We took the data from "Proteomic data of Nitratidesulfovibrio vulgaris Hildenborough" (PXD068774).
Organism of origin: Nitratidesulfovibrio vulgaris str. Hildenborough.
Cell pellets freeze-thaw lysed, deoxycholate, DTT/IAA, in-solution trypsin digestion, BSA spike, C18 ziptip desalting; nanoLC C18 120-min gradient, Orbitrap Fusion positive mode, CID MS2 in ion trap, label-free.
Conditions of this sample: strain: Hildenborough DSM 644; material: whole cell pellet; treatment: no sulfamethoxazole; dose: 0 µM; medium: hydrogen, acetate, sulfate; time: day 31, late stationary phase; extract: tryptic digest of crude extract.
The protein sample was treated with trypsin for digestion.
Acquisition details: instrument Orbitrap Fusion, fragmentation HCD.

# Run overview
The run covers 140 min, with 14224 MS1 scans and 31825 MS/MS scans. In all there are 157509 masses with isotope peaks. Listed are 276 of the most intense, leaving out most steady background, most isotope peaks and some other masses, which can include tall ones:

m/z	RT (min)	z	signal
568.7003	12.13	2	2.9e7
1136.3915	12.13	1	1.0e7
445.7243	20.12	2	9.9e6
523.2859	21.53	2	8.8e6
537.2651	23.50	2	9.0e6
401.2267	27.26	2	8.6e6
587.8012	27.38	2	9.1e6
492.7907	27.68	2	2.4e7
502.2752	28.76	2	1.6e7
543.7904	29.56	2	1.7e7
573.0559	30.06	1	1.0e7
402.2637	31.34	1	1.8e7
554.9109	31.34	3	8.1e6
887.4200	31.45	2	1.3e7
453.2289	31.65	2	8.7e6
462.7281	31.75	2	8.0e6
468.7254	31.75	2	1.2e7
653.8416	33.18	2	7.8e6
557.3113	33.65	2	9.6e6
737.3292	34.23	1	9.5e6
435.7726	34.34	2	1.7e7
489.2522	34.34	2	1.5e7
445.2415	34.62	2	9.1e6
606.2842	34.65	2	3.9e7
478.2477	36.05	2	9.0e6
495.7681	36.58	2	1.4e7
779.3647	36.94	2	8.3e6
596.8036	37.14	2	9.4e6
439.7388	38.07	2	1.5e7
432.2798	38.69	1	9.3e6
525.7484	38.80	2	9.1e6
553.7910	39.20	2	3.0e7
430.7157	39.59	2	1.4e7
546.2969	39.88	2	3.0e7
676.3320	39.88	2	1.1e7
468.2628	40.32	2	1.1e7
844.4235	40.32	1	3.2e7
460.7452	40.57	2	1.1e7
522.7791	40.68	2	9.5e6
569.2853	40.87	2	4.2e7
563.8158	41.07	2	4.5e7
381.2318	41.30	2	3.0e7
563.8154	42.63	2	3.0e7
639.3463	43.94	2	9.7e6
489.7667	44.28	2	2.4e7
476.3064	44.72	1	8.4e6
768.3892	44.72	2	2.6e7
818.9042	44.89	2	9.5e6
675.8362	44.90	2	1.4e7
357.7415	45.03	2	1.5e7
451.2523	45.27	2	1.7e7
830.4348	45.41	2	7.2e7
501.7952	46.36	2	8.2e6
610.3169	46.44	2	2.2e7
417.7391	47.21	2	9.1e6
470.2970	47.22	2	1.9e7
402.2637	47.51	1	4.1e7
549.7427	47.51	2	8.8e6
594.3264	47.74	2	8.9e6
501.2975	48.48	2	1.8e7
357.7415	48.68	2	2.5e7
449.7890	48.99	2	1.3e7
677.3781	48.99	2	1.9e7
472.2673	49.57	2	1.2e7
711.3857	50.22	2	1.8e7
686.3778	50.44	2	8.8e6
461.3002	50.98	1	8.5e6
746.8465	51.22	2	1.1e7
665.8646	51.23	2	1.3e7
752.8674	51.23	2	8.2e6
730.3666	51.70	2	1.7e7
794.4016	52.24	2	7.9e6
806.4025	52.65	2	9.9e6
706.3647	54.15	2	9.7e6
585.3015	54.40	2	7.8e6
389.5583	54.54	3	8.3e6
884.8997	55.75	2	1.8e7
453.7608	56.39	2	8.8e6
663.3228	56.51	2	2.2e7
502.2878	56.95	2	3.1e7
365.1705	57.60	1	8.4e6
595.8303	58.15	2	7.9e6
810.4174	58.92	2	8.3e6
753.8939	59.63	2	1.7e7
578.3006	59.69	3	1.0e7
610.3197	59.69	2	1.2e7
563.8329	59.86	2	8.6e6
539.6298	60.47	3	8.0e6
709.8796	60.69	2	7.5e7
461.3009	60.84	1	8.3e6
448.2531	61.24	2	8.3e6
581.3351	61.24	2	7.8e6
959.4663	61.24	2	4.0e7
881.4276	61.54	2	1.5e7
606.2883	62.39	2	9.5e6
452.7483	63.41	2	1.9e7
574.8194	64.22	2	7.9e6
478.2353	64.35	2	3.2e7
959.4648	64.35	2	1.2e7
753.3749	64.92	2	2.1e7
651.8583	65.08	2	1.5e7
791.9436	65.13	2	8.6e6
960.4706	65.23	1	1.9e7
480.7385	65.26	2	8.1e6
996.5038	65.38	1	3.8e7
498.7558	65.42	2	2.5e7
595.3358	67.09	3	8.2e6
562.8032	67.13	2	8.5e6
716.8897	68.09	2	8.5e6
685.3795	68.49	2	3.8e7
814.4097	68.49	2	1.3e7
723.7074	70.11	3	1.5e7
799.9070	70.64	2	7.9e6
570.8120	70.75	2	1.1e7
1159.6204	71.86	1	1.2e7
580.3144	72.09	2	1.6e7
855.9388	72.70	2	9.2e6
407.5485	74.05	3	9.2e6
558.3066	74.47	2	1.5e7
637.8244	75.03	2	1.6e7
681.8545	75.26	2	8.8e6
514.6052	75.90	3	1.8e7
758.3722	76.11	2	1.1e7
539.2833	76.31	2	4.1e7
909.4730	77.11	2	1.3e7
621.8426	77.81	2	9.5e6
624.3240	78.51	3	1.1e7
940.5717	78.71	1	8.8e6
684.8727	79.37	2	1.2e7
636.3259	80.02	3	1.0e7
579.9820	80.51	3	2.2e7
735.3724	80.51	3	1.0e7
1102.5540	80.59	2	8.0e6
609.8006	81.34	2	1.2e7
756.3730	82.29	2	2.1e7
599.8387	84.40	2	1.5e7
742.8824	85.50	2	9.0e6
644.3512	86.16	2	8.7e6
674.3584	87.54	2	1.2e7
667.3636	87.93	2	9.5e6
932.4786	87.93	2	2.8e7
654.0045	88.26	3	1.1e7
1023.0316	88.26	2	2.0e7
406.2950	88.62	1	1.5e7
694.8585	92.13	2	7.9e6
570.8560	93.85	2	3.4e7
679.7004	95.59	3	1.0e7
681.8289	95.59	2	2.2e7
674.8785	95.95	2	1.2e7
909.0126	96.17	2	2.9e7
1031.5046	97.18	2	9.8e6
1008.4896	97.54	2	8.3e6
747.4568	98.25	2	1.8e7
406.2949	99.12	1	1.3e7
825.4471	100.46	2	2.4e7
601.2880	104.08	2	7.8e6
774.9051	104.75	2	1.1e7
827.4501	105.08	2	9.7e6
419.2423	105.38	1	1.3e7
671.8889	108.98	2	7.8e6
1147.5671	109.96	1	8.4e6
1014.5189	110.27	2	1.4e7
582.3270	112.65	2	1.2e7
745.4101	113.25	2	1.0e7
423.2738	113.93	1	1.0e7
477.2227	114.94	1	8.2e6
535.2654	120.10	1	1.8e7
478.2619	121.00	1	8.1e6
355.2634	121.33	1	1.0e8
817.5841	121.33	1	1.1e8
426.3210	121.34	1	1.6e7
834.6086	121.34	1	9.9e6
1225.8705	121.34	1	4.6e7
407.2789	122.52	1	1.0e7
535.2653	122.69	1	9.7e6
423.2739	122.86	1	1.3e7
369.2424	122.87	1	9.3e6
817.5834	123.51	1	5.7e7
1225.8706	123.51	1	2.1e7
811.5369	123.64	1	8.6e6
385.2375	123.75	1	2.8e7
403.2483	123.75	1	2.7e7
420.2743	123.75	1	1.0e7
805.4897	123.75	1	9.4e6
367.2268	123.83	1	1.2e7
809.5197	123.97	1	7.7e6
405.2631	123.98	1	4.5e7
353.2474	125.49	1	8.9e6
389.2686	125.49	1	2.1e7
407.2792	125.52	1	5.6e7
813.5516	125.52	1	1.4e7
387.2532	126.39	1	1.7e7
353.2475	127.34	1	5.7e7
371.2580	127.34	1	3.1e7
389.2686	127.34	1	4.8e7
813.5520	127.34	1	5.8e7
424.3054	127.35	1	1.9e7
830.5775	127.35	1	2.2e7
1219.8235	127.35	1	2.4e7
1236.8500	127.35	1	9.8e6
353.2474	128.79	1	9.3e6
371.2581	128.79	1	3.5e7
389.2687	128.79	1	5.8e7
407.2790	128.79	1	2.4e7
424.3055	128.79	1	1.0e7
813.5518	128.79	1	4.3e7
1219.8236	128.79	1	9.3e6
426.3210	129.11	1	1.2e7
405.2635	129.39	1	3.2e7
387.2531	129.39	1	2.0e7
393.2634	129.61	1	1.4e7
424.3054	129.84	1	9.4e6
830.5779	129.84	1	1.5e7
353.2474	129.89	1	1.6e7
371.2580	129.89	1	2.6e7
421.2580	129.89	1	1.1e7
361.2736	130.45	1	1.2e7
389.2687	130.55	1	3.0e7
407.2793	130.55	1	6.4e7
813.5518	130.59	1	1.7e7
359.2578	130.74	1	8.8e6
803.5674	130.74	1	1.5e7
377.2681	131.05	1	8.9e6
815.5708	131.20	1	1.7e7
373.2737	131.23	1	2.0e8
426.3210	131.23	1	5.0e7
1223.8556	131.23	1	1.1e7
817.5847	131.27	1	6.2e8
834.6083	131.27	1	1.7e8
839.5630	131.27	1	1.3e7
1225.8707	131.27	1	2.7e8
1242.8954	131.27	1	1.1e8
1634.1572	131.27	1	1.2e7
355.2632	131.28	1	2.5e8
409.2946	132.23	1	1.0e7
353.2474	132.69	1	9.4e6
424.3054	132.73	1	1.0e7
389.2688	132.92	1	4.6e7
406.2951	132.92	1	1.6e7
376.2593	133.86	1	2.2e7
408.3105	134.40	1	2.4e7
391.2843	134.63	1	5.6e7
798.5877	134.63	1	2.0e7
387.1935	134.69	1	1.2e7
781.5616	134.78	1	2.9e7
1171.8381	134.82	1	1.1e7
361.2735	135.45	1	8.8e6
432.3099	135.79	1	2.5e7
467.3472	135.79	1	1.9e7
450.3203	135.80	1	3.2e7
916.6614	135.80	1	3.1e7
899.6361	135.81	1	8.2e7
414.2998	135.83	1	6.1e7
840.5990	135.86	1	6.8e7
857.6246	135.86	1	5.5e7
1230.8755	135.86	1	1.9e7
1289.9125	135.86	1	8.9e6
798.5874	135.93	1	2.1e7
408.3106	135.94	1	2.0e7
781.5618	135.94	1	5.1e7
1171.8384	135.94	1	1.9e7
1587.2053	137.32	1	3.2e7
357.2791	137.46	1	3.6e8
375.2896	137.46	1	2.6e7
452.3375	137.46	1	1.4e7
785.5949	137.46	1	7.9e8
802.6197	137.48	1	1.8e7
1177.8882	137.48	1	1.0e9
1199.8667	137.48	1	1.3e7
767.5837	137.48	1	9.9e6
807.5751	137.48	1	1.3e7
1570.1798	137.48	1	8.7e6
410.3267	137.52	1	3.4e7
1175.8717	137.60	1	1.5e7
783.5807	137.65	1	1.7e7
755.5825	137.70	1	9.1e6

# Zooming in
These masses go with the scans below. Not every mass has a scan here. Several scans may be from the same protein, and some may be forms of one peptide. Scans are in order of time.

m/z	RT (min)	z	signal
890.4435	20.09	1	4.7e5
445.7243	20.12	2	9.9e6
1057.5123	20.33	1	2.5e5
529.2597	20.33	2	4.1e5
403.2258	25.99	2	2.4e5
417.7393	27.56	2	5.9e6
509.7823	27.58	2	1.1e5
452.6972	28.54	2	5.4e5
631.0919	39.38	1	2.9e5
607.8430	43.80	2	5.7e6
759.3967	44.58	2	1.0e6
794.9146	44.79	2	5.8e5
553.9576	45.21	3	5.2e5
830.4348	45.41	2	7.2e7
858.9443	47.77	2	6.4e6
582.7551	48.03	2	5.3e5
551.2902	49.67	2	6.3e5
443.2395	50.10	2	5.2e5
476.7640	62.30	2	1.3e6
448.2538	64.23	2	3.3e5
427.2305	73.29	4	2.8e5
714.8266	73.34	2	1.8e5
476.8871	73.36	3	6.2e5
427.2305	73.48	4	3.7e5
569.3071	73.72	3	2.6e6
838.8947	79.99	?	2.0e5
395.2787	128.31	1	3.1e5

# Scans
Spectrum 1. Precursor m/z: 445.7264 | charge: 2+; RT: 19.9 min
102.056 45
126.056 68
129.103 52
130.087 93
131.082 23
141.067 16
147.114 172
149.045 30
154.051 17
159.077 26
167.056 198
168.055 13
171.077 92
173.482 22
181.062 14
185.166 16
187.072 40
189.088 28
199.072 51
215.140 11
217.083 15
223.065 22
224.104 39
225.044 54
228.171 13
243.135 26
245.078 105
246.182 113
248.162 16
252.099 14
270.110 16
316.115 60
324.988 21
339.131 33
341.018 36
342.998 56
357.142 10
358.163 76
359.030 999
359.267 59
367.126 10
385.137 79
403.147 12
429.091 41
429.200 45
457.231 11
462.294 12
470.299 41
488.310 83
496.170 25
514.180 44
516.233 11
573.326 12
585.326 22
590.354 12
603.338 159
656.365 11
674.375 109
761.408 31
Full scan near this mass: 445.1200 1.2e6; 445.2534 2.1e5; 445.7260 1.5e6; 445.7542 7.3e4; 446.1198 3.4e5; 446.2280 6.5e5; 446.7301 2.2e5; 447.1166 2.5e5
Assignments: y(1) (147.114), y(2) (246.182), y(3) (359.267), y(4) (488.310), y(5) (603.338), y(6) (674.375), y(7) (761.408), b(2) (217.083), b(4) (403.147), y(1)-H2O (129.103), y(1)-NH3 (130.087), y(2)-H2O (228.171), y(4)-H2O (470.299), y(5)-H2O (585.326), y(6)-H2O (656.365), b(2)-H2O (199.072), b(3)-H2O (270.110), b(4)-H2O (385.137), b(5)-H2O (514.180), a(1) (102.056), a(2) (189.088), internal ADE (316.115), internal DEL (358.163), internal ADEL (429.200), internal DELV (457.231)
Matches: {"ESADELVK": 0.99}

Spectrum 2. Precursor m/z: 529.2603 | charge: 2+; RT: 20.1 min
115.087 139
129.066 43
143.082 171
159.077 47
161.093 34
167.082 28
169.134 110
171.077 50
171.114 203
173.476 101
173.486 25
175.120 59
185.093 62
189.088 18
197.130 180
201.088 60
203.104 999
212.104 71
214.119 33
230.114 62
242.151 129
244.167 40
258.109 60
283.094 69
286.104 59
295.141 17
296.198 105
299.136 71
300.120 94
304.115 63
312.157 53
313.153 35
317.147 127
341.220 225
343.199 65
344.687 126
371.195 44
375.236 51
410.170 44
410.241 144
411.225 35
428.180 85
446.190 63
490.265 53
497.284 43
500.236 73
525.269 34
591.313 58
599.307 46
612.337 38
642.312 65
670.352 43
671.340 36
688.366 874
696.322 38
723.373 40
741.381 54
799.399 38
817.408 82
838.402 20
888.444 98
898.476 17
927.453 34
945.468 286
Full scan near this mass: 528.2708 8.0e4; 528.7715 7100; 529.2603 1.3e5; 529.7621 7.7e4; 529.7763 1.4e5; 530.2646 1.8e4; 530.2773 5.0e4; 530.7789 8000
Assignments: y(2) (203.104), y(3) (317.147), y(6) (612.337), b(2) (143.082), b(3) (230.114), b(5) (446.190), b(7) (642.312), b(8) (741.381), y(2)-H2O (185.093), y(3)-H2O (299.136), y(3)-NH3 (300.120), b(3)-H2O (212.104), b(4)-H2O (313.153), b(5)-H2O (428.180), b(8)-H2O (723.373), b(9)-NH3 (838.402), a(2) (115.087), internal STD-H2O (286.104), internal PVV (296.198), internal STD (304.115), internal DPV (312.157), internal PVVN (410.241), internal DPVV (411.225)
Matches: {"AASTDPVVNPS": 0.99}

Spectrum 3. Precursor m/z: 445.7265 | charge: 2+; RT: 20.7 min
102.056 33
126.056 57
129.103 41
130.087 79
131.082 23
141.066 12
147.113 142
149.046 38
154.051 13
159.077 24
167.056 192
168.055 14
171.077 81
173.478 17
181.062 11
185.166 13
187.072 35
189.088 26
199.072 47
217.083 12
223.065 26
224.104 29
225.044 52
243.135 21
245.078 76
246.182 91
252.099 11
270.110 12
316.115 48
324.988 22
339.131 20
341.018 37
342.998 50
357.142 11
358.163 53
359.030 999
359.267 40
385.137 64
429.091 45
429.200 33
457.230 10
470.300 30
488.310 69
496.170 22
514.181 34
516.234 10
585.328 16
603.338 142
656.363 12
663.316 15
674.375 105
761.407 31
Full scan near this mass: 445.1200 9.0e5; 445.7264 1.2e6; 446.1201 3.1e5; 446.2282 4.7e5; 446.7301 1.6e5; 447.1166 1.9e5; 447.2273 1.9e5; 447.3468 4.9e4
Same precursor as scan 1. Shared peaks include that scan's b(2), y(1), y(2), y(3), y(4), y(5), y(6) and y(7).
Assignments: y(1) (147.113), y(2) (246.182), y(3) (359.267), y(4) (488.310), y(5) (603.338), y(6) (674.375), y(7) (761.407), b(2) (217.083), y(1)-H2O (129.103), y(1)-NH3 (130.087), y(4)-H2O (470.300), y(5)-H2O (585.328), y(6)-H2O (656.363), b(2)-H2O (199.072), b(3)-H2O (270.110), b(4)-H2O (385.137), b(5)-H2O (514.181), a(1) (102.056), a(2) (189.088), internal ADE (316.115), internal DEL (358.163), internal ADEL (429.200), internal DELV (457.230)
Matches: {"ESADELVK": 0.99}

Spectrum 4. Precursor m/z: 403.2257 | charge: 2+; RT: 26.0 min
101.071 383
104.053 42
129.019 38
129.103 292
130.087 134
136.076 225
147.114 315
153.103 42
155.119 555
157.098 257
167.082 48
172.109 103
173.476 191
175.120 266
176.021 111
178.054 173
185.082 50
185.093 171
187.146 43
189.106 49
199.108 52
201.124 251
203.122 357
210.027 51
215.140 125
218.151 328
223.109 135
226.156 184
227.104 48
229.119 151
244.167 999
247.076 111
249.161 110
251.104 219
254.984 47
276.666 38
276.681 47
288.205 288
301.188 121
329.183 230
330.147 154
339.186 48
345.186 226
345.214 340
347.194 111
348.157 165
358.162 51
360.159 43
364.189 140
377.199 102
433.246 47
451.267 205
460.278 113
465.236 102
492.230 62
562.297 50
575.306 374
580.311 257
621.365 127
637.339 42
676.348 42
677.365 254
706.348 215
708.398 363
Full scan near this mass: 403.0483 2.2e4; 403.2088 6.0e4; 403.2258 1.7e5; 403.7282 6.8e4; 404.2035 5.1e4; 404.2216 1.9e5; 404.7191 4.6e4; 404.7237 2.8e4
Assignments: y(1) (147.114), y(2) (244.167), y(3) (345.214), y(5) (621.365), y(6) (708.398), b(2) (185.093), b(3) (348.157), y(1)-H2O (129.103), y(1)-NH3 (130.087), y(2)-H2O (226.156), b(2)-H2O (167.082), b(3)-H2O (330.147), a(2) (157.098), internal SYI (364.189), internal SYIT (465.236), imm. Y (136.076)
Matches: {"PSYITPK": 0.99}

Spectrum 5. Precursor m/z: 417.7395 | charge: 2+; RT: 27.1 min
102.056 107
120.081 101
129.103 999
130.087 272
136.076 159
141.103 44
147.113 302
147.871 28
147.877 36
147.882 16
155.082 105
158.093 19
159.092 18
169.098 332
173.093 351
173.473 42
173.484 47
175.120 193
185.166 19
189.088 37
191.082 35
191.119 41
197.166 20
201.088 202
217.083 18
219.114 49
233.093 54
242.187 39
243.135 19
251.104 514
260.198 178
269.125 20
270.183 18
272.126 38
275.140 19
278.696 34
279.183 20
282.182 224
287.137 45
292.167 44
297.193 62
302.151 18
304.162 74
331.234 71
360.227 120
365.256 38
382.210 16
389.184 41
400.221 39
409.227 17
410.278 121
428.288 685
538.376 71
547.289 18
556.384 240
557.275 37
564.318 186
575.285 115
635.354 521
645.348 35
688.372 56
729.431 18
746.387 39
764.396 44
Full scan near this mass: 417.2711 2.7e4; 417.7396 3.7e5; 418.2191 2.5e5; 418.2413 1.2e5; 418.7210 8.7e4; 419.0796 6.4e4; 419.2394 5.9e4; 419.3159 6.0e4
Assignments: y(1) (147.113), y(2) (260.198), y(3) (331.234), y(4) (428.288), y(5) (556.384), y(5) 2+ (278.696), y(6) 2+ (360.227), b(5) (575.285), b(6) (688.372), y(1)-H2O (129.103), y(1)-NH3 (130.087), y(2)-H2O (242.187), y(4)-H2O (410.278), y(5)-NH3 2+ (270.183), b(3)-H2O (389.184), b(5)-H2O (557.275), a(2) (251.104), a(5) (547.289), prec-NH3 2+ (409.227), internal PAI (282.182), internal KPA (297.193), imm. Y (136.076)
Matches: {"DYKPAIK": 0.99}
Looks chimeric with: AEAFIER [z=2] - y(1) (175.120), b(2) (201.088), b(3) (272.126), y(2) (304.162), y(4) (564.318), y(5) (635.354), y(6) (764.396)

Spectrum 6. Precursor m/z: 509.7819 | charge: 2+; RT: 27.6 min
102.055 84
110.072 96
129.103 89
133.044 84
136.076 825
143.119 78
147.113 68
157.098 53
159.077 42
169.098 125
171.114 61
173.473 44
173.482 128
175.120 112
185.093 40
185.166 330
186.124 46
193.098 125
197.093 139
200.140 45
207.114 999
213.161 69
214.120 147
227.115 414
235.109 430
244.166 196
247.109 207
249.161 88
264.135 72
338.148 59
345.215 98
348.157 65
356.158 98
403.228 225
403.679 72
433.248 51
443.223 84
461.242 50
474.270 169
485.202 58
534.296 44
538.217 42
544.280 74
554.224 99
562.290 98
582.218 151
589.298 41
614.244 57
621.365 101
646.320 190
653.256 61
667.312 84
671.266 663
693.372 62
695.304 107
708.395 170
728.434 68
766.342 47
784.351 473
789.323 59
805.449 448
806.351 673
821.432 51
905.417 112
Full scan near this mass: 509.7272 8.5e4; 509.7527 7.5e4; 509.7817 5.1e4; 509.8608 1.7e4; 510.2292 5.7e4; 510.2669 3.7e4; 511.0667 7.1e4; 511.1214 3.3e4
Relative to scan 4, this peptide measures about 213.11 Da heavier. The peaks in common include that scan's y(1), y(2), y(3), y(5) and y(6).
Assignments: y(1) (147.113), y(2) (244.166), y(3) (345.215), y(5) (621.365), y(6) (708.395), y(7) (805.449), y(7) 2+ (403.228), b(2) (214.120), y(1)-H2O (129.103), b(2)-NH3 (197.093), a(2) (186.124), internal PSY (348.157), internal PSYI (461.242), internal PSYIT (562.290), imm. Y (136.076)
Matches: {"VNPSYITPK": 0.99}

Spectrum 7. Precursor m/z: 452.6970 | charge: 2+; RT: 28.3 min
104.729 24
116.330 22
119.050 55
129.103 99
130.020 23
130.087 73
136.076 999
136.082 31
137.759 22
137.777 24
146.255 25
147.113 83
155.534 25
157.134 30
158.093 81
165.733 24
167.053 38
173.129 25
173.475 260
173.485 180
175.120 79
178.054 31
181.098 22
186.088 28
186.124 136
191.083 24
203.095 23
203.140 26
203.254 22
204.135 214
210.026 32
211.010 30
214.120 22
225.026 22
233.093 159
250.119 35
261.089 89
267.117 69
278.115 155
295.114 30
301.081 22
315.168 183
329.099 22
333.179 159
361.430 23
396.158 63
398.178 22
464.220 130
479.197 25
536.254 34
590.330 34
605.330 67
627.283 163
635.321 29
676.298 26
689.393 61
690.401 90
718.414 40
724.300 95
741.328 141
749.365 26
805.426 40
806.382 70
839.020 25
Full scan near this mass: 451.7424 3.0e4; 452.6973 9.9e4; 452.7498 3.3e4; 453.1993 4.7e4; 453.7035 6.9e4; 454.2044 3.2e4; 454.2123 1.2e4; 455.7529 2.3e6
Assignments: y(1) (147.113), y(2) (204.135), y(3) (333.179), y(4) (464.220), y(5) (627.283), y(6) (741.328), b(2) (278.115), y(1)-H2O (129.103), y(1)-NH3 (130.087), y(2)-H2O (186.124), y(3)-H2O (315.168), y(6)-NH3 (724.300), b(2)-NH3 (261.089), a(2) (250.119), internal YM-CO (267.117), internal YM (295.114), imm. Y (136.076)
Matches: {"YNYMEGK": 0.99}

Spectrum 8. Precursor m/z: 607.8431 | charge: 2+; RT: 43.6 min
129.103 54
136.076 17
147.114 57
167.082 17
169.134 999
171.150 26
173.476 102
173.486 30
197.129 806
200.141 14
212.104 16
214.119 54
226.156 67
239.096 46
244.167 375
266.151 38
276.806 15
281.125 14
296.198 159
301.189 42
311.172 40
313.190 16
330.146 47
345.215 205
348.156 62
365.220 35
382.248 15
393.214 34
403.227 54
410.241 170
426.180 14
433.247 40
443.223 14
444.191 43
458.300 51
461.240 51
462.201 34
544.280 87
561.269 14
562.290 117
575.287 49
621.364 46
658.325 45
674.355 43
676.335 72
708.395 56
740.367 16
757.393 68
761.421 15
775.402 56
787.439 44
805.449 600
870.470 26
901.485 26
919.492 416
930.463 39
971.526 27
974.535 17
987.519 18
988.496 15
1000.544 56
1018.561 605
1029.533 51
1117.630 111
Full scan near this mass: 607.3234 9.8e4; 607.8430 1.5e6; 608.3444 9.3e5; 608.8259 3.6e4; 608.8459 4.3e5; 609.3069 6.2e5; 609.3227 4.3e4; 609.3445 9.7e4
Relative to scan 6, this peptide measures about 196.12 Da heavier. Shared peaks include that scan's y(1), y(2), y(3), y(5), y(6), y(7) and y(7) 2+. Shifted by that mass: scan 6's b(2) to 410.241 (b(4) here).
Assignments: y(1) (147.114), y(2) (244.167), y(3) (345.215), y(4) (458.300), y(5) (621.364), y(6) (708.395), y(7) (805.449), y(7) 2+ (403.227), y(8) (919.492), y(9) (1018.561), y(10) (1117.630), b(2) (197.129), b(3) (296.198), b(4) (410.241), b(7) (757.393), b(8) (870.470), b(9) (971.526), y(1)-H2O (129.103), y(2)-H2O (226.156), y(7)-H2O (787.439), y(8)-H2O (901.485), y(9)-H2O (1000.544), b(4)-NH3 (393.214), b(7)-NH3 (740.367), a(2) (169.134), a(4) (382.248), internal NP (212.104), internal VN (214.119), internal VNP (311.172), internal VVN (313.190), internal PSY-H2O (330.146), internal PSY (348.156), internal PSYI (461.240), internal NPSY (462.201), internal PSYIT (562.290), imm. Y (136.076)
Matches: {"PVVNPSYITPK": 0.99}

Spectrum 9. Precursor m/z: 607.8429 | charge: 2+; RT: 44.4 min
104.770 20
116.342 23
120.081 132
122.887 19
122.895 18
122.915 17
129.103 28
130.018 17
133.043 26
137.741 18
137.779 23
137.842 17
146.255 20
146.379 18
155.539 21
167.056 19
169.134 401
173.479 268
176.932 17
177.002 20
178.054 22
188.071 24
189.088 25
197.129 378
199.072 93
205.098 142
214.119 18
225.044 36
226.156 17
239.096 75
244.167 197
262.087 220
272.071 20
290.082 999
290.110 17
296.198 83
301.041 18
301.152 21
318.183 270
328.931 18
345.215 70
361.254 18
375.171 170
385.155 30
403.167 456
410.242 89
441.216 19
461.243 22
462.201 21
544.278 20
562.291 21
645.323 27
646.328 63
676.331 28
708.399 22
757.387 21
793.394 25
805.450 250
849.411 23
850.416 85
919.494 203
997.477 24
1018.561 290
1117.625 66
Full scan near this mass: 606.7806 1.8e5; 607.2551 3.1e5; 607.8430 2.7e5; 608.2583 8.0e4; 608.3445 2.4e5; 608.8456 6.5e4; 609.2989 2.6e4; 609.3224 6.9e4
The same precursor as scan 8. Shared peaks include scan 8's b(7), y(2), y(3), y(6), y(7), y(8), y(9) and y(10).
Assignments: y(2) (244.167), y(3) (345.215), y(6) (708.399), y(7) (805.450), y(8) (919.494), y(9) (1018.561), y(10) (1117.625), b(2) (197.129), b(3) (296.198), b(4) (410.242), b(7) (757.387), y(1)-H2O (129.103), y(2)-H2O (226.156), a(2) (169.134), internal PSYI (461.243), internal NPSY (462.201), internal PSYIT (562.291)
Matches: {"PVVNPSYITPK": 0.99}

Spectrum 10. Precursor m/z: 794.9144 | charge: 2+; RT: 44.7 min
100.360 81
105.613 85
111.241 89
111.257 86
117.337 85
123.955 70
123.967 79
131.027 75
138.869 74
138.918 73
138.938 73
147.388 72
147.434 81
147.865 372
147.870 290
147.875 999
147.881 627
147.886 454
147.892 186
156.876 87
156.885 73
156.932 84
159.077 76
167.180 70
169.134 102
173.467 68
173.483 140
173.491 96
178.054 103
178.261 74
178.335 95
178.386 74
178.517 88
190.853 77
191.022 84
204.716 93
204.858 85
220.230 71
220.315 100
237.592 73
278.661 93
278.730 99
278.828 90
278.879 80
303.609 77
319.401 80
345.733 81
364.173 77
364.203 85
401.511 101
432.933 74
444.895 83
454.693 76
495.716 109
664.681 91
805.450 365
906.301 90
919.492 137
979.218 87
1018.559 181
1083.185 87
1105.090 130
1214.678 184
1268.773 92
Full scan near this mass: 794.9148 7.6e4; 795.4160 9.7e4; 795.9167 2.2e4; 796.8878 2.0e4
Relative to scan 8, the neutral mass is about 374.14 Da heavier. The peaks in common include that scan's y(7), y(8) and y(9).
Assignments: y(7) (805.450), y(8) (919.492), y(9) (1018.559), y(11) (1214.678), b(2) (159.077)
Matches: {"ASTDPVVNPSYITPK": 0.80}

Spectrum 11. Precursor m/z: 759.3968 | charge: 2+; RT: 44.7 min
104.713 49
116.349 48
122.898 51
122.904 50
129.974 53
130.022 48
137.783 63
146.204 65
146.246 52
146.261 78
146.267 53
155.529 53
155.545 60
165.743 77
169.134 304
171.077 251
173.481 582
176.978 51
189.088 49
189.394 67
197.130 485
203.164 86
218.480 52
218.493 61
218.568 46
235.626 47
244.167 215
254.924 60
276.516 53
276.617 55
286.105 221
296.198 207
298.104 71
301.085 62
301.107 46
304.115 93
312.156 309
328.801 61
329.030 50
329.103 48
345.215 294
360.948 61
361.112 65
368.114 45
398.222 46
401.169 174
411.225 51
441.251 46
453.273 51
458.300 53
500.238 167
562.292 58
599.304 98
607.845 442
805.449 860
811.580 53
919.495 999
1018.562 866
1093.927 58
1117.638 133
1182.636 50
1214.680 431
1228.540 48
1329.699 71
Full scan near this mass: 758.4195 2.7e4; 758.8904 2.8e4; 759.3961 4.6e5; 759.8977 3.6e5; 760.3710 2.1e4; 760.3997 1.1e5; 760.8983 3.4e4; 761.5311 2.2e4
Compared with scan 8, the neutral mass is about 303.11 Da heavier. The peaks in common include scan 8's y(2), y(3), y(4), y(7), y(8), y(9) and y(10). Moved by the same mass: scan 8's b(2) to 500.238 (b(5) here), b(3) to 599.304 (b(6) here).
Assignments: y(2) (244.167), y(3) (345.215), y(4) (458.300), y(7) (805.449), y(8) (919.495), y(9) (1018.562), y(10) (1117.638), y(11) (1214.680), y(11) 2+ (607.845), y(12) (1329.699), b(2) (189.088), b(3) (304.115), b(4) (401.169), b(5) (500.238), b(6) (599.304), b(2)-H2O (171.077), b(3)-H2O (286.105), internal PV-CO (169.134), internal PV (197.130), internal PVV (296.198), internal DPV (312.156), internal DPVV (411.225), internal PSYIT (562.292)
Matches: {"STDPVVNPSYITPK": 0.99}

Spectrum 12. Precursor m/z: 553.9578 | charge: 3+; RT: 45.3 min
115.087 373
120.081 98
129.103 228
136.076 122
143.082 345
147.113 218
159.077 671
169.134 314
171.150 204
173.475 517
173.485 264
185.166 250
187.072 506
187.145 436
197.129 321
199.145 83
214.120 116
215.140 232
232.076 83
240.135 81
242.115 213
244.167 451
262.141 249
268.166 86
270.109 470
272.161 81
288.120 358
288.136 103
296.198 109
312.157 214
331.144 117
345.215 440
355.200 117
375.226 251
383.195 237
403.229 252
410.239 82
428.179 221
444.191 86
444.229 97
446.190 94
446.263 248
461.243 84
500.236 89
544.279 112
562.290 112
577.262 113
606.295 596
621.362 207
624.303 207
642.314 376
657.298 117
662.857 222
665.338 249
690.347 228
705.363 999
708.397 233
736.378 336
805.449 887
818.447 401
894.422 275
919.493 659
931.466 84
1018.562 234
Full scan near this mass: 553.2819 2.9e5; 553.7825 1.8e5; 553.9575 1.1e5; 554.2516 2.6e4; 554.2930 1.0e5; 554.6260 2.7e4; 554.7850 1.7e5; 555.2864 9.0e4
Relative to scan 11, this peptide measures about 142.07 Da heavier. The peaks in common include scan 11's y(2), y(3), y(7), y(8) and y(9). Shifted by that mass: that scan's b(3) to 446.190 (b(5) here), b(5) to 642.314 (b(7) here).
Assignments: y(1) (147.113), y(2) (244.167), y(3) (345.215), y(5) (621.362), y(6) (708.397), y(7) (805.449), y(7) 2+ (403.229), y(8) (919.493), y(9) (1018.562), b(2) (143.082), b(5) (446.190), b(7) (642.314), y(1)-H2O (129.103), b(5)-H2O (428.179), b(7)-H2O (624.303), a(2) (115.087), internal PVV (296.198), internal DPV (312.157), internal PVVN (410.239), internal PSYI (461.243), internal PSYIT (562.290), imm. Y (136.076)
Matches: {"AASTDPVVNPSYITPK": 0.99}
Looks chimeric with: DATLVC[Carbamidomethyl]ALDK [z=2] - b(2) (187.072), y(2) (262.141), b(3) (288.120), y(3) (375.226), y(4) (446.263), y(5) (606.295), y(6) (705.363), y(7) (818.447)

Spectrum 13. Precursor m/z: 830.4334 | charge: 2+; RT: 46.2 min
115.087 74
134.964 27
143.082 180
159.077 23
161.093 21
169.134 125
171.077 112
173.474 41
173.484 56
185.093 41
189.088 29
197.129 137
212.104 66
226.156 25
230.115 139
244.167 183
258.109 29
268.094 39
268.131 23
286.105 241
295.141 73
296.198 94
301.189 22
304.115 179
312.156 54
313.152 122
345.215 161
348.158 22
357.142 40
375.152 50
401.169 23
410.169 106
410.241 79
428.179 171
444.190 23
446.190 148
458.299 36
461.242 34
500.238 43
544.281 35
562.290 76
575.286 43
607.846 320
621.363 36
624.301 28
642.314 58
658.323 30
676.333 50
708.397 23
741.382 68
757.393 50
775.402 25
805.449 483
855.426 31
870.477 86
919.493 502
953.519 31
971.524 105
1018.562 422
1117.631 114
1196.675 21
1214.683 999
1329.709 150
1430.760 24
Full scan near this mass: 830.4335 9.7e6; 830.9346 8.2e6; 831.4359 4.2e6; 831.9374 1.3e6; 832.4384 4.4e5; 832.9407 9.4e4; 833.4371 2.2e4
Same neutral mass as scan 12, at another charge. Shared peaks include that scan's b(7), y(2), y(3), y(5), y(6), y(7), y(8) and y(9).
Assignments: y(2) (244.167), y(3) (345.215), y(4) (458.299), y(5) (621.363), y(6) (708.397), y(7) (805.449), y(8) (919.493), y(9) (1018.562), y(10) (1117.631), y(11) (1214.683), y(11) 2+ (607.846), y(12) (1329.709), y(13) (1430.760), b(2) (143.082), b(3) (230.115), b(5) (446.190), b(7) (642.314), b(8) (741.382), b(9) (855.426), y(2)-H2O (226.156), y(11)-H2O (1196.675), b(3)-H2O (212.104), b(4)-H2O (313.152), b(5)-H2O (428.179), b(7)-H2O (624.301), a(2) (115.087), internal AS (159.077), internal ST-CO (161.093), internal PV-CO (169.134), internal ST-H2O (171.077), internal PS (185.093), internal ST (189.088), internal PV (197.129), internal STD-H2O (286.105), internal PVV (296.198), internal STD (304.115), internal DPV (312.156), internal PSY (348.158), internal ASTD (375.152), internal STDP (401.169), internal PVVN (410.241), internal PSYI (461.242), internal PSYIT (562.290)
Matches: {"AASTDPVVNPSYITPK": 0.99}

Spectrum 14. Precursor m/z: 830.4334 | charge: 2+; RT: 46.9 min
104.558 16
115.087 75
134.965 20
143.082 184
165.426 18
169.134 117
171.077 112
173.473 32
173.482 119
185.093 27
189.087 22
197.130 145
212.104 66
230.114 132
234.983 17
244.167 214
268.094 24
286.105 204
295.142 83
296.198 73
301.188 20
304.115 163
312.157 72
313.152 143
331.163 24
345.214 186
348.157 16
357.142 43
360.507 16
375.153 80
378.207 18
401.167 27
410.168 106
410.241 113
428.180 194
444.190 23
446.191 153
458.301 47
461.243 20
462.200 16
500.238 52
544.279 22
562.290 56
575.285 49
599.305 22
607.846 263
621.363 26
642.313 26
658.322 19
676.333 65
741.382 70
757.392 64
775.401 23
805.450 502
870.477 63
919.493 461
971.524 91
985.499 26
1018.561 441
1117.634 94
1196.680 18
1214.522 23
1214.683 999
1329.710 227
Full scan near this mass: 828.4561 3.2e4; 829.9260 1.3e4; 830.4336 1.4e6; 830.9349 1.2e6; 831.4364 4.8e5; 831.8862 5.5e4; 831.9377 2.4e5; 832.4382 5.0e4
Same precursor as scan 13. Shared peaks include scan 13's y(5), y(7), y(8), y(9), y(10), y(11), y(11) 2+ and y(12).
Assignments: y(2) (244.167), y(3) (345.214), y(4) (458.301), y(5) (621.363), y(7) (805.450), y(8) (919.493), y(9) (1018.561), y(10) (1117.634), y(11) (1214.683), y(11) 2+ (607.846), y(12) (1329.710), b(2) (143.082), b(3) (230.114), b(4) (331.163), b(5) (446.191), b(7) (642.313), b(8) (741.382), y(11)-H2O (1196.680), b(3)-H2O (212.104), b(4)-H2O (313.152), b(5)-H2O (428.180), a(2) (115.087), internal PV-CO (169.134), internal ST-H2O (171.077), internal PS (185.093), internal ST (189.087), internal PV (197.130), internal STD-H2O (286.105), internal PVV (296.198), internal STD (304.115), internal DPV (312.157), internal PSY (348.157), internal ASTD (375.153), internal YIT (378.207), internal STDP (401.167), internal PVVN (410.241), internal PSYI (461.243), internal NPSY (462.200), internal PSYIT (562.290)
Matches: {"AASTDPVVNPSYITPK": 0.99}

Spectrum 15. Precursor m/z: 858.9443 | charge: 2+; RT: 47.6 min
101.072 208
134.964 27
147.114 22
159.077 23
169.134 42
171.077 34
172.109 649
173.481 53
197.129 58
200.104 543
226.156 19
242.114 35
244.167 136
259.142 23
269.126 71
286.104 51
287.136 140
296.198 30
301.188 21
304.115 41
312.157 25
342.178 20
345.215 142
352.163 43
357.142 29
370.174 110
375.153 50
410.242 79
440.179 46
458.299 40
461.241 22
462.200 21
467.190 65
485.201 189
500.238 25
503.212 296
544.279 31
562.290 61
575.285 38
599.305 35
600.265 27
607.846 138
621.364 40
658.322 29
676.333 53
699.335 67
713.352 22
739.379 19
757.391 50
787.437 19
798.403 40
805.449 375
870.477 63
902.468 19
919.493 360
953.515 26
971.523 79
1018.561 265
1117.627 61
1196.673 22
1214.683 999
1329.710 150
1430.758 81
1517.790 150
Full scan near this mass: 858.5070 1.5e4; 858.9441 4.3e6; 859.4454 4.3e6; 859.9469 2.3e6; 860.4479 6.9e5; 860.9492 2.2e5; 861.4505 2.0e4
Compared with scan 13, this peptide measures about 57.02 Da heavier. Shared peaks include scan 13's y(7), y(8), y(9), y(10), y(11), y(11) 2+, y(12) and y(13). Moved by the same mass: scan 13's b(2) to 200.104, b(3) to 287.136, b(5) to 503.212, b(7) to 699.335, b(8) to 798.403.
Assignments: y(1) (147.114), y(2) (244.167), y(3) (345.215), y(4) (458.299), y(5) (621.364), y(7) (805.449), y(8) (919.493), y(9) (1018.561), y(10) (1117.627), y(11) (1214.683), y(11) 2+ (607.846), y(12) (1329.710), y(13) (1430.758), y(14) (1517.790), b(2) (200.104), b(3) (287.136), b(5) (503.212), b(6) (600.265), b(7) (699.335), b(8) (798.403), y(2)-H2O (226.156), y(7)-H2O (787.437), y(8)-NH3 (902.468), y(11)-H2O (1196.673), b(3)-H2O (269.126), b(4)-H2O (370.174), b(5)-H2O (485.201), a(1) (101.072), a(2) (172.109), a(3) (259.142), internal AS (159.077), internal PV-CO (169.134), internal PV (197.129), internal STD-H2O (286.104), internal PVV (296.198), internal STD (304.115), internal DPV (312.157), internal ASTD (375.153), internal PVVN (410.242), internal PSYI (461.241), internal NPSY (462.200), internal PSYIT (562.290)
Matches: {"[Carbamidomethyl]-AASTDPVVNPSYITPK": 0.70}

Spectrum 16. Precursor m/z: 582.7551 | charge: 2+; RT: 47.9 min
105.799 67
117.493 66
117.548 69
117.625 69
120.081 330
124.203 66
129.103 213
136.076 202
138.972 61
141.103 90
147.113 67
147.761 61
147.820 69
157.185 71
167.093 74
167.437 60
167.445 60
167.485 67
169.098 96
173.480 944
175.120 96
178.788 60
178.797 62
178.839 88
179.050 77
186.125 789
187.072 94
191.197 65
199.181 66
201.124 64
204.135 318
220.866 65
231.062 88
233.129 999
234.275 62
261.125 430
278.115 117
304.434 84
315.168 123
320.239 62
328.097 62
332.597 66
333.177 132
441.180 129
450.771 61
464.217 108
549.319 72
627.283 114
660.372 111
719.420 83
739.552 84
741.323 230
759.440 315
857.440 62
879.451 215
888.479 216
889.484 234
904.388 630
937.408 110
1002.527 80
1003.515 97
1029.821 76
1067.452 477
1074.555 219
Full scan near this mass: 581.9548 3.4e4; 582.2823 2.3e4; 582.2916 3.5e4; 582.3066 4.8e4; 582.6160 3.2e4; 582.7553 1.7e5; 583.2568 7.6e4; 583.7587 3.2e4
Compared with scan 7, this peptide measures about 260.12 Da heavier. Recurring here: that scan's y(1), y(2), y(3), y(4), y(5) and y(6).
Assignments: y(1) (147.113), y(2) (204.135), y(3) (333.177), y(4) (464.217), y(5) (627.283), y(6) (741.323), y(7) (904.388), y(8) (1067.452), b(2) (261.125), y(1)-H2O (129.103), y(2)-H2O (186.125), y(3)-H2O (315.168), a(2) (233.129), internal YYN (441.180), imm. Y (136.076)
Matches: {"PYYNYMEGK": 0.99}

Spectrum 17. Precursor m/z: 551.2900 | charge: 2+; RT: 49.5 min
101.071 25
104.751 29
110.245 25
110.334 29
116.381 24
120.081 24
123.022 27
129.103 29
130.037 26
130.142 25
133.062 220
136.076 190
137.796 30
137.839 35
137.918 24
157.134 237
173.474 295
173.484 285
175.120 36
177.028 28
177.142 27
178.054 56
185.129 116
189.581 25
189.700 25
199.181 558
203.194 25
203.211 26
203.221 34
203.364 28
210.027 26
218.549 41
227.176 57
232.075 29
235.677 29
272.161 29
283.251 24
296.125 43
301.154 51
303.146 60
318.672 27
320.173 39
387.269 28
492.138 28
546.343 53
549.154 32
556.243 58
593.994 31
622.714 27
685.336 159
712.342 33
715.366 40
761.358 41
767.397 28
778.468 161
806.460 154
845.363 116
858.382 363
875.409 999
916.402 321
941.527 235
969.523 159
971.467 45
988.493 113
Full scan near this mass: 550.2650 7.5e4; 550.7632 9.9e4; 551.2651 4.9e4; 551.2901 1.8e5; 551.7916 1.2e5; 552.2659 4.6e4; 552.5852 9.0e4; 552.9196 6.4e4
Assignments: y(1) (133.062), y(2) (296.125), y(4) (556.243), y(5) (712.342), y(6) (875.409), y(7) (988.493), b(2) (227.176), b(4) (546.343), b(6) (806.460), b(7) (969.523), y(6)-NH3 (858.382), y(7)-NH3 (971.467), a(2) (199.181), a(6) (778.468), a(7) (941.527), internal YR (320.173), imm. Y (136.076)
Matches: {"LIYRPYYN": 0.99}

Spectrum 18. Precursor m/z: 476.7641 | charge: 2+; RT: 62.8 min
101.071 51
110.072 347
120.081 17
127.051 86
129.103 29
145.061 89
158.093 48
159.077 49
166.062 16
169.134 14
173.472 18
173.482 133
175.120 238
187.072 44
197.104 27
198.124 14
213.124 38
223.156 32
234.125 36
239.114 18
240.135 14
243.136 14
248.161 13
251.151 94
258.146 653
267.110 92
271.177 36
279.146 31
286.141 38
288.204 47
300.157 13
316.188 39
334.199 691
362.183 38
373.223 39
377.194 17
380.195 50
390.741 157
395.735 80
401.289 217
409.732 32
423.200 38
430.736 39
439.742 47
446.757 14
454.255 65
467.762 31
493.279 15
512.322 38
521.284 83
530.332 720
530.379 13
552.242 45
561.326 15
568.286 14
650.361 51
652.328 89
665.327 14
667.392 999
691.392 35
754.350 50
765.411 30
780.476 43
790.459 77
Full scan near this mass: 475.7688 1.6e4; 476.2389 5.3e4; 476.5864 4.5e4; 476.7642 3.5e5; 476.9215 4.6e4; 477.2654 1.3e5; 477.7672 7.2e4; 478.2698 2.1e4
Assignments: y(1) (175.120), y(2) (288.204), y(3) (401.289), y(4) (530.332), y(5) (667.392), y(5) 2+ (334.199), y(6) (780.476), y(6) 2+ (390.741), b(2) (286.141), b(3) (423.200), b(4) (552.242), b(5) (665.327), y(1)-NH3 (158.093), y(2)-NH3 (271.177), y(4)-H2O (512.322), y(5)-NH3 (650.361), a(1) (145.061), a(2) (258.146), prec-H2O 2+ (467.762), internal LH-CO (223.156), internal HE-CO (239.114), internal EL (243.136), internal LH (251.151), internal HE (267.110), internal LHE-H2O (362.183), internal LHE (380.195), internal LHEL (493.279), imm. H (110.072)
Matches: {"[Carbamidomethyl]-DLHELLR": 0.85, "D[Carbamidomethyl]LHELLR": 0.05}

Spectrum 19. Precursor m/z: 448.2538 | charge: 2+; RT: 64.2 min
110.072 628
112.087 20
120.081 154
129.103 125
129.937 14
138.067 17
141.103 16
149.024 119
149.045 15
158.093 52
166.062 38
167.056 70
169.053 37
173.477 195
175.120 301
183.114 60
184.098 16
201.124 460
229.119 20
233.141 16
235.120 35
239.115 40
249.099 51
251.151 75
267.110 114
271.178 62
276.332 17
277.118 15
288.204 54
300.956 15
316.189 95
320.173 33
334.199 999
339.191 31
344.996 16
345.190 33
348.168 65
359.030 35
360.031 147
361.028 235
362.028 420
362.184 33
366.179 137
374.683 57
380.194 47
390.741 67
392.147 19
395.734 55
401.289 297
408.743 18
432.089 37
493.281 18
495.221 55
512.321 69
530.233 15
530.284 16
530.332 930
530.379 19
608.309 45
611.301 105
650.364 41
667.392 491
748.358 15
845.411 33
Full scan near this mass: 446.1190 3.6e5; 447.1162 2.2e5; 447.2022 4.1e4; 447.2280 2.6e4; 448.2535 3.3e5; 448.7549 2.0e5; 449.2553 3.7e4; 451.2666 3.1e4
Compared with scan 18, the neutral mass is about 57.02 Da lighter. The peaks in common include that scan's y(1), y(2), y(3), y(4), y(5), y(5) 2+ and y(6) 2+. Moved by the same mass: that scan's b(2) to 229.119, b(3) to 366.179, b(4) to 495.221, b(5) to 608.309.
Assignments: y(1) (175.120), y(2) (288.204), y(3) (401.289), y(4) (530.332), y(5) (667.392), y(5) 2+ (334.199), y(6) 2+ (390.741), b(2) (229.119), b(3) (366.179), b(4) (495.221), b(5) (608.309), y(1)-NH3 (158.093), y(2)-NH3 (271.178), y(4)-H2O (512.321), y(5)-NH3 (650.364), b(3)-H2O (348.168), a(2) (201.124), internal HE-CO (239.115), internal HE-H2O (249.099), internal LH (251.151), internal HE (267.110), internal LHE-H2O (362.184), internal LHE (380.194), internal LHEL (493.281), imm. H (110.072), imm. R-NH3 (112.087)
Matches: {"DLHELLR": 0.99}

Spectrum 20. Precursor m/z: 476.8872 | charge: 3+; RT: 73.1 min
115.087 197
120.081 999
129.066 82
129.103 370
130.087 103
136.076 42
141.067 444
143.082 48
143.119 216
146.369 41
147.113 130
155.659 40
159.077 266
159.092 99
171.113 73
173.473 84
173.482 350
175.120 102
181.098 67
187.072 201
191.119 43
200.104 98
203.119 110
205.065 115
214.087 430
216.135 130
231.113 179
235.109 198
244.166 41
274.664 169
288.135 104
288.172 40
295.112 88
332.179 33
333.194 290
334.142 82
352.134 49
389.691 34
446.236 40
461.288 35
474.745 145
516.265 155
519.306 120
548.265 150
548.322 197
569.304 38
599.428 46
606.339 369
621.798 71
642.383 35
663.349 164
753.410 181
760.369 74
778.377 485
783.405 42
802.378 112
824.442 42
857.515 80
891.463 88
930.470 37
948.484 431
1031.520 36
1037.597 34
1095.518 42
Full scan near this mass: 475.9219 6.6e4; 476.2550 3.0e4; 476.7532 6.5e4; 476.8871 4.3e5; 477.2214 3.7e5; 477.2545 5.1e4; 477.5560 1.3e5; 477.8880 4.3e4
Assignments: y(1) (147.113), y(2) (333.194), y(3) (461.288), y(4) (548.322), y(4) 2+ (274.664), y(5) (663.349), y(5) 2+ (332.179), y(6) (778.377), y(6) 2+ (389.691), y(7) (891.463), y(7) 2+ (446.236), y(8) (948.484), y(8) 2+ (474.745), y(9) (1095.518), y(9) 2+ (548.265), y(10) 2+ (621.798), b(2) (187.072), b(3) (334.142), y(1)-H2O (129.103), y(1)-NH3 (130.087), y(6)-H2O (760.369), y(8)-H2O (930.470), y(9)-CH4SO (1031.520), y(9)-CH4SO 2+ (516.265), a(2) (159.077), internal GL-CO (143.119), internal GL (171.113), internal M[Oxidation]G (205.065), internal SK (216.135), internal FM[Oxidation] (295.112), internal FM[Oxidation]G (352.134), imm. F (120.081), imm. W (159.092)
Matches: {"ADFM[Oxidation]GLDDSKWK": 0.99}

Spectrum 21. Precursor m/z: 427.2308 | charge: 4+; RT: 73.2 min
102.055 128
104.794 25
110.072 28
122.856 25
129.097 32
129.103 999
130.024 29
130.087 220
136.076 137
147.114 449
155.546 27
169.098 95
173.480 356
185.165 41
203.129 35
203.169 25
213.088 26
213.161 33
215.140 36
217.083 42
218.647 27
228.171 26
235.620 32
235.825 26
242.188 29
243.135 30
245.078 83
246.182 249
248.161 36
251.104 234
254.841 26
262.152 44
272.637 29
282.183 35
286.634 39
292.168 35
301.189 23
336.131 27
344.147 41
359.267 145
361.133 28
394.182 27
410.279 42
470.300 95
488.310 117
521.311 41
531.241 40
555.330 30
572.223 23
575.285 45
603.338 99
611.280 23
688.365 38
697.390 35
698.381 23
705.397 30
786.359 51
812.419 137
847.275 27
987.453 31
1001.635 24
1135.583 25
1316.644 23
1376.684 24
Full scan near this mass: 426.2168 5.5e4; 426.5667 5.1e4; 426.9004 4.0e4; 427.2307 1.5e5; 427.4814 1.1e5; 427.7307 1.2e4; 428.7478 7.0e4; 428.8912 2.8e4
Compared with scan 3, the neutral mass is about 815.46 Da heavier. The peaks in common include scan 3's y(1), y(2), y(3), y(4) and y(5).
Assignments: y(1) (147.114), y(2) (246.182), y(3) (359.267), y(4) (488.310), y(5) (603.338), b(5) (575.285), b(6) (688.365), y(1)-H2O (129.103), y(1)-NH3 (130.087), y(2)-H2O (228.171), y(4)-H2O (470.300), a(2) (251.104), internal PAI (282.183), internal KPAI (410.279), imm. E (102.055), imm. Y (136.076)
Matches: {"DYKPAIKESADELVK": 0.99}

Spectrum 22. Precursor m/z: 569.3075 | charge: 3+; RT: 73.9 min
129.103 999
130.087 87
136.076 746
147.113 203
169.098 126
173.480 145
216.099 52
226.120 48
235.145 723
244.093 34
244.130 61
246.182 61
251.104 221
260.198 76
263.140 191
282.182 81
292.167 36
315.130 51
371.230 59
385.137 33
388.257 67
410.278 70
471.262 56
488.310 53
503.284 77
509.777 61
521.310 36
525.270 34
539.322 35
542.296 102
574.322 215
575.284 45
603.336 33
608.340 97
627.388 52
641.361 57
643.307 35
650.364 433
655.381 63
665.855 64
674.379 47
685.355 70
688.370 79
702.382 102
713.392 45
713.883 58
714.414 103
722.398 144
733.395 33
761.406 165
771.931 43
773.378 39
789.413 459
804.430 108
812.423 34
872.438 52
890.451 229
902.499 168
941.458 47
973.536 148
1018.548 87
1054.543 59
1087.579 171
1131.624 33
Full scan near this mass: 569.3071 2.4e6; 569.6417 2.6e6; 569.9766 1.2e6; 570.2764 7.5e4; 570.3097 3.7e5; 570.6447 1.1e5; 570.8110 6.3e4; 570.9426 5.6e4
The same neutral mass as scan 21, at another charge. Recurring here: scan 21's b(5), b(6), y(1), y(2), y(4) and y(5).
Assignments: y(1) (147.113), y(2) (246.182), y(4) (488.310), y(5) (603.336), y(6) (674.379), y(7) (761.406), y(8) (890.451), y(9) (1018.548), y(9) 2+ (509.777), y(10) (1131.624), y(12) 2+ (650.364), y(13) 2+ (714.414), b(5) (575.284), b(6) (688.370), y(1)-H2O (129.103), y(1)-NH3 (130.087), y(8)-H2O (872.438), y(12)-H2O 2+ (641.361), a(2) (251.104), internal PAI (282.182), internal IKE (371.230), internal KPAI (410.278), internal PAIKE (539.322), imm. Y (136.076)
Matches: {"DYKPAIKESADELVK": 0.99}
Looks chimeric with: YVLDKNALSQADQLK [z=3] - y(2) (260.198), b(2) (263.140), y(3) (388.257), y(4) (503.284), y(5) (574.322), y(6) (702.382), b(6) (733.395), y(7) (789.413), b(7) (804.430), y(8) (902.499), y(9) (973.536), y(10) (1087.579)

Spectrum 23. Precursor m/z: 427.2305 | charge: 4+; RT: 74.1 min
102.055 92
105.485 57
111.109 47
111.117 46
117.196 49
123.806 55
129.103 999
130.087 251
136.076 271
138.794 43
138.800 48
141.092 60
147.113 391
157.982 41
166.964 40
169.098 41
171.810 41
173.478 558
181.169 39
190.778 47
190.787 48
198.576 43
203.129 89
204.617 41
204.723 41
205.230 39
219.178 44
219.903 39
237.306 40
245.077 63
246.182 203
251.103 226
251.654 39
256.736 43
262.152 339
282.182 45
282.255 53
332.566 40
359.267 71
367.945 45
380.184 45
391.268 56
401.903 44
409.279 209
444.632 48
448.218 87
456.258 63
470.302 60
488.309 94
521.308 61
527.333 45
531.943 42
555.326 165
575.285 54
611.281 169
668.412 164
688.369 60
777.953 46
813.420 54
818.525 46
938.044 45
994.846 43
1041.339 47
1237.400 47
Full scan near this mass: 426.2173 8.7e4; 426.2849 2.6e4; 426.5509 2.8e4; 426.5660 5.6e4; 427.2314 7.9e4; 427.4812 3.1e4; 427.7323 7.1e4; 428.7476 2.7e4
Same precursor as scan 21. The peaks in common include that scan's b(5), b(6), y(1), y(2), y(3) and y(4).
Assignments: y(1) (147.113), y(2) (246.182), y(3) (359.267), y(4) (488.309), b(5) (575.285), b(6) (688.369), y(1)-H2O (129.103), y(1)-NH3 (130.087), y(4)-H2O (470.302), a(2) (251.103), internal PAI (282.182), imm. E (102.055), imm. Y (136.076)
Matches: {"DYKPAIKESADELVK": 0.90}

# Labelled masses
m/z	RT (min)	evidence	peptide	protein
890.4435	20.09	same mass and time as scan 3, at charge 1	ESADELVK	aprA
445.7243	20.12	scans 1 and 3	ESADELVK	aprA
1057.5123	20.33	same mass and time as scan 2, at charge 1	AASTDPVVNPS	aprA
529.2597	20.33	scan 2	AASTDPVVNPS	aprA
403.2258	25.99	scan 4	PSYITPK	aprA
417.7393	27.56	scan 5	DYKPAIK	aprA
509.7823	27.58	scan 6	VNPSYITPK	aprA
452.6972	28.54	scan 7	YNYMEGK	aprA
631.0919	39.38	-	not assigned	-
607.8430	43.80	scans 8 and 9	PVVNPSYITPK	aprA
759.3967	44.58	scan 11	STDPVVNPSYITPK	aprA
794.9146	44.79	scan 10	ASTDPVVNPSYITPK (uncertain)	aprA, if the peptide is right
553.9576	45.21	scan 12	AASTDPVVNPSYITPK	aprA
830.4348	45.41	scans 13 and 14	AASTDPVVNPSYITPK	aprA
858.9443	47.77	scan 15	[Carbamidomethyl]-AASTDPVVNPSYITPK (uncertain)	aprA, if the peptide is right
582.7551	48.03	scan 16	PYYNYMEGK	aprA
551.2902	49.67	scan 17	LIYRPYYN	aprA
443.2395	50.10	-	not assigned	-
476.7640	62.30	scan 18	[Carbamidomethyl]-DLHELLR (site uncertain)	aprA
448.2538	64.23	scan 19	DLHELLR	aprA
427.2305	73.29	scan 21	DYKPAIKESADELVK	aprA
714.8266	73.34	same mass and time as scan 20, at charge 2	ADFM[Oxidation]GLDDSKWK	aprA
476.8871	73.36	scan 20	ADFM[Oxidation]GLDDSKWK	aprA
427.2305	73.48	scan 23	DYKPAIKESADELVK	aprA
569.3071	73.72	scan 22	DYKPAIKESADELVK	aprA
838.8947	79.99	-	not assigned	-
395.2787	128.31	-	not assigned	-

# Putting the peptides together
- Scans 1, 2, 3, 4, 5, 6, 7, 8, 9, 11, 12, 13, 14, 16, 17, 18, 19, 20, 21, 22 and 23: 14 peptides of Adenylyl-sulphate reductase, alpha subunit (aprA, Q72DT2). These scans cover residues 495-538, 587-593 and 626-637 of its 664 residues. Scans 10 and 15 may belong here too.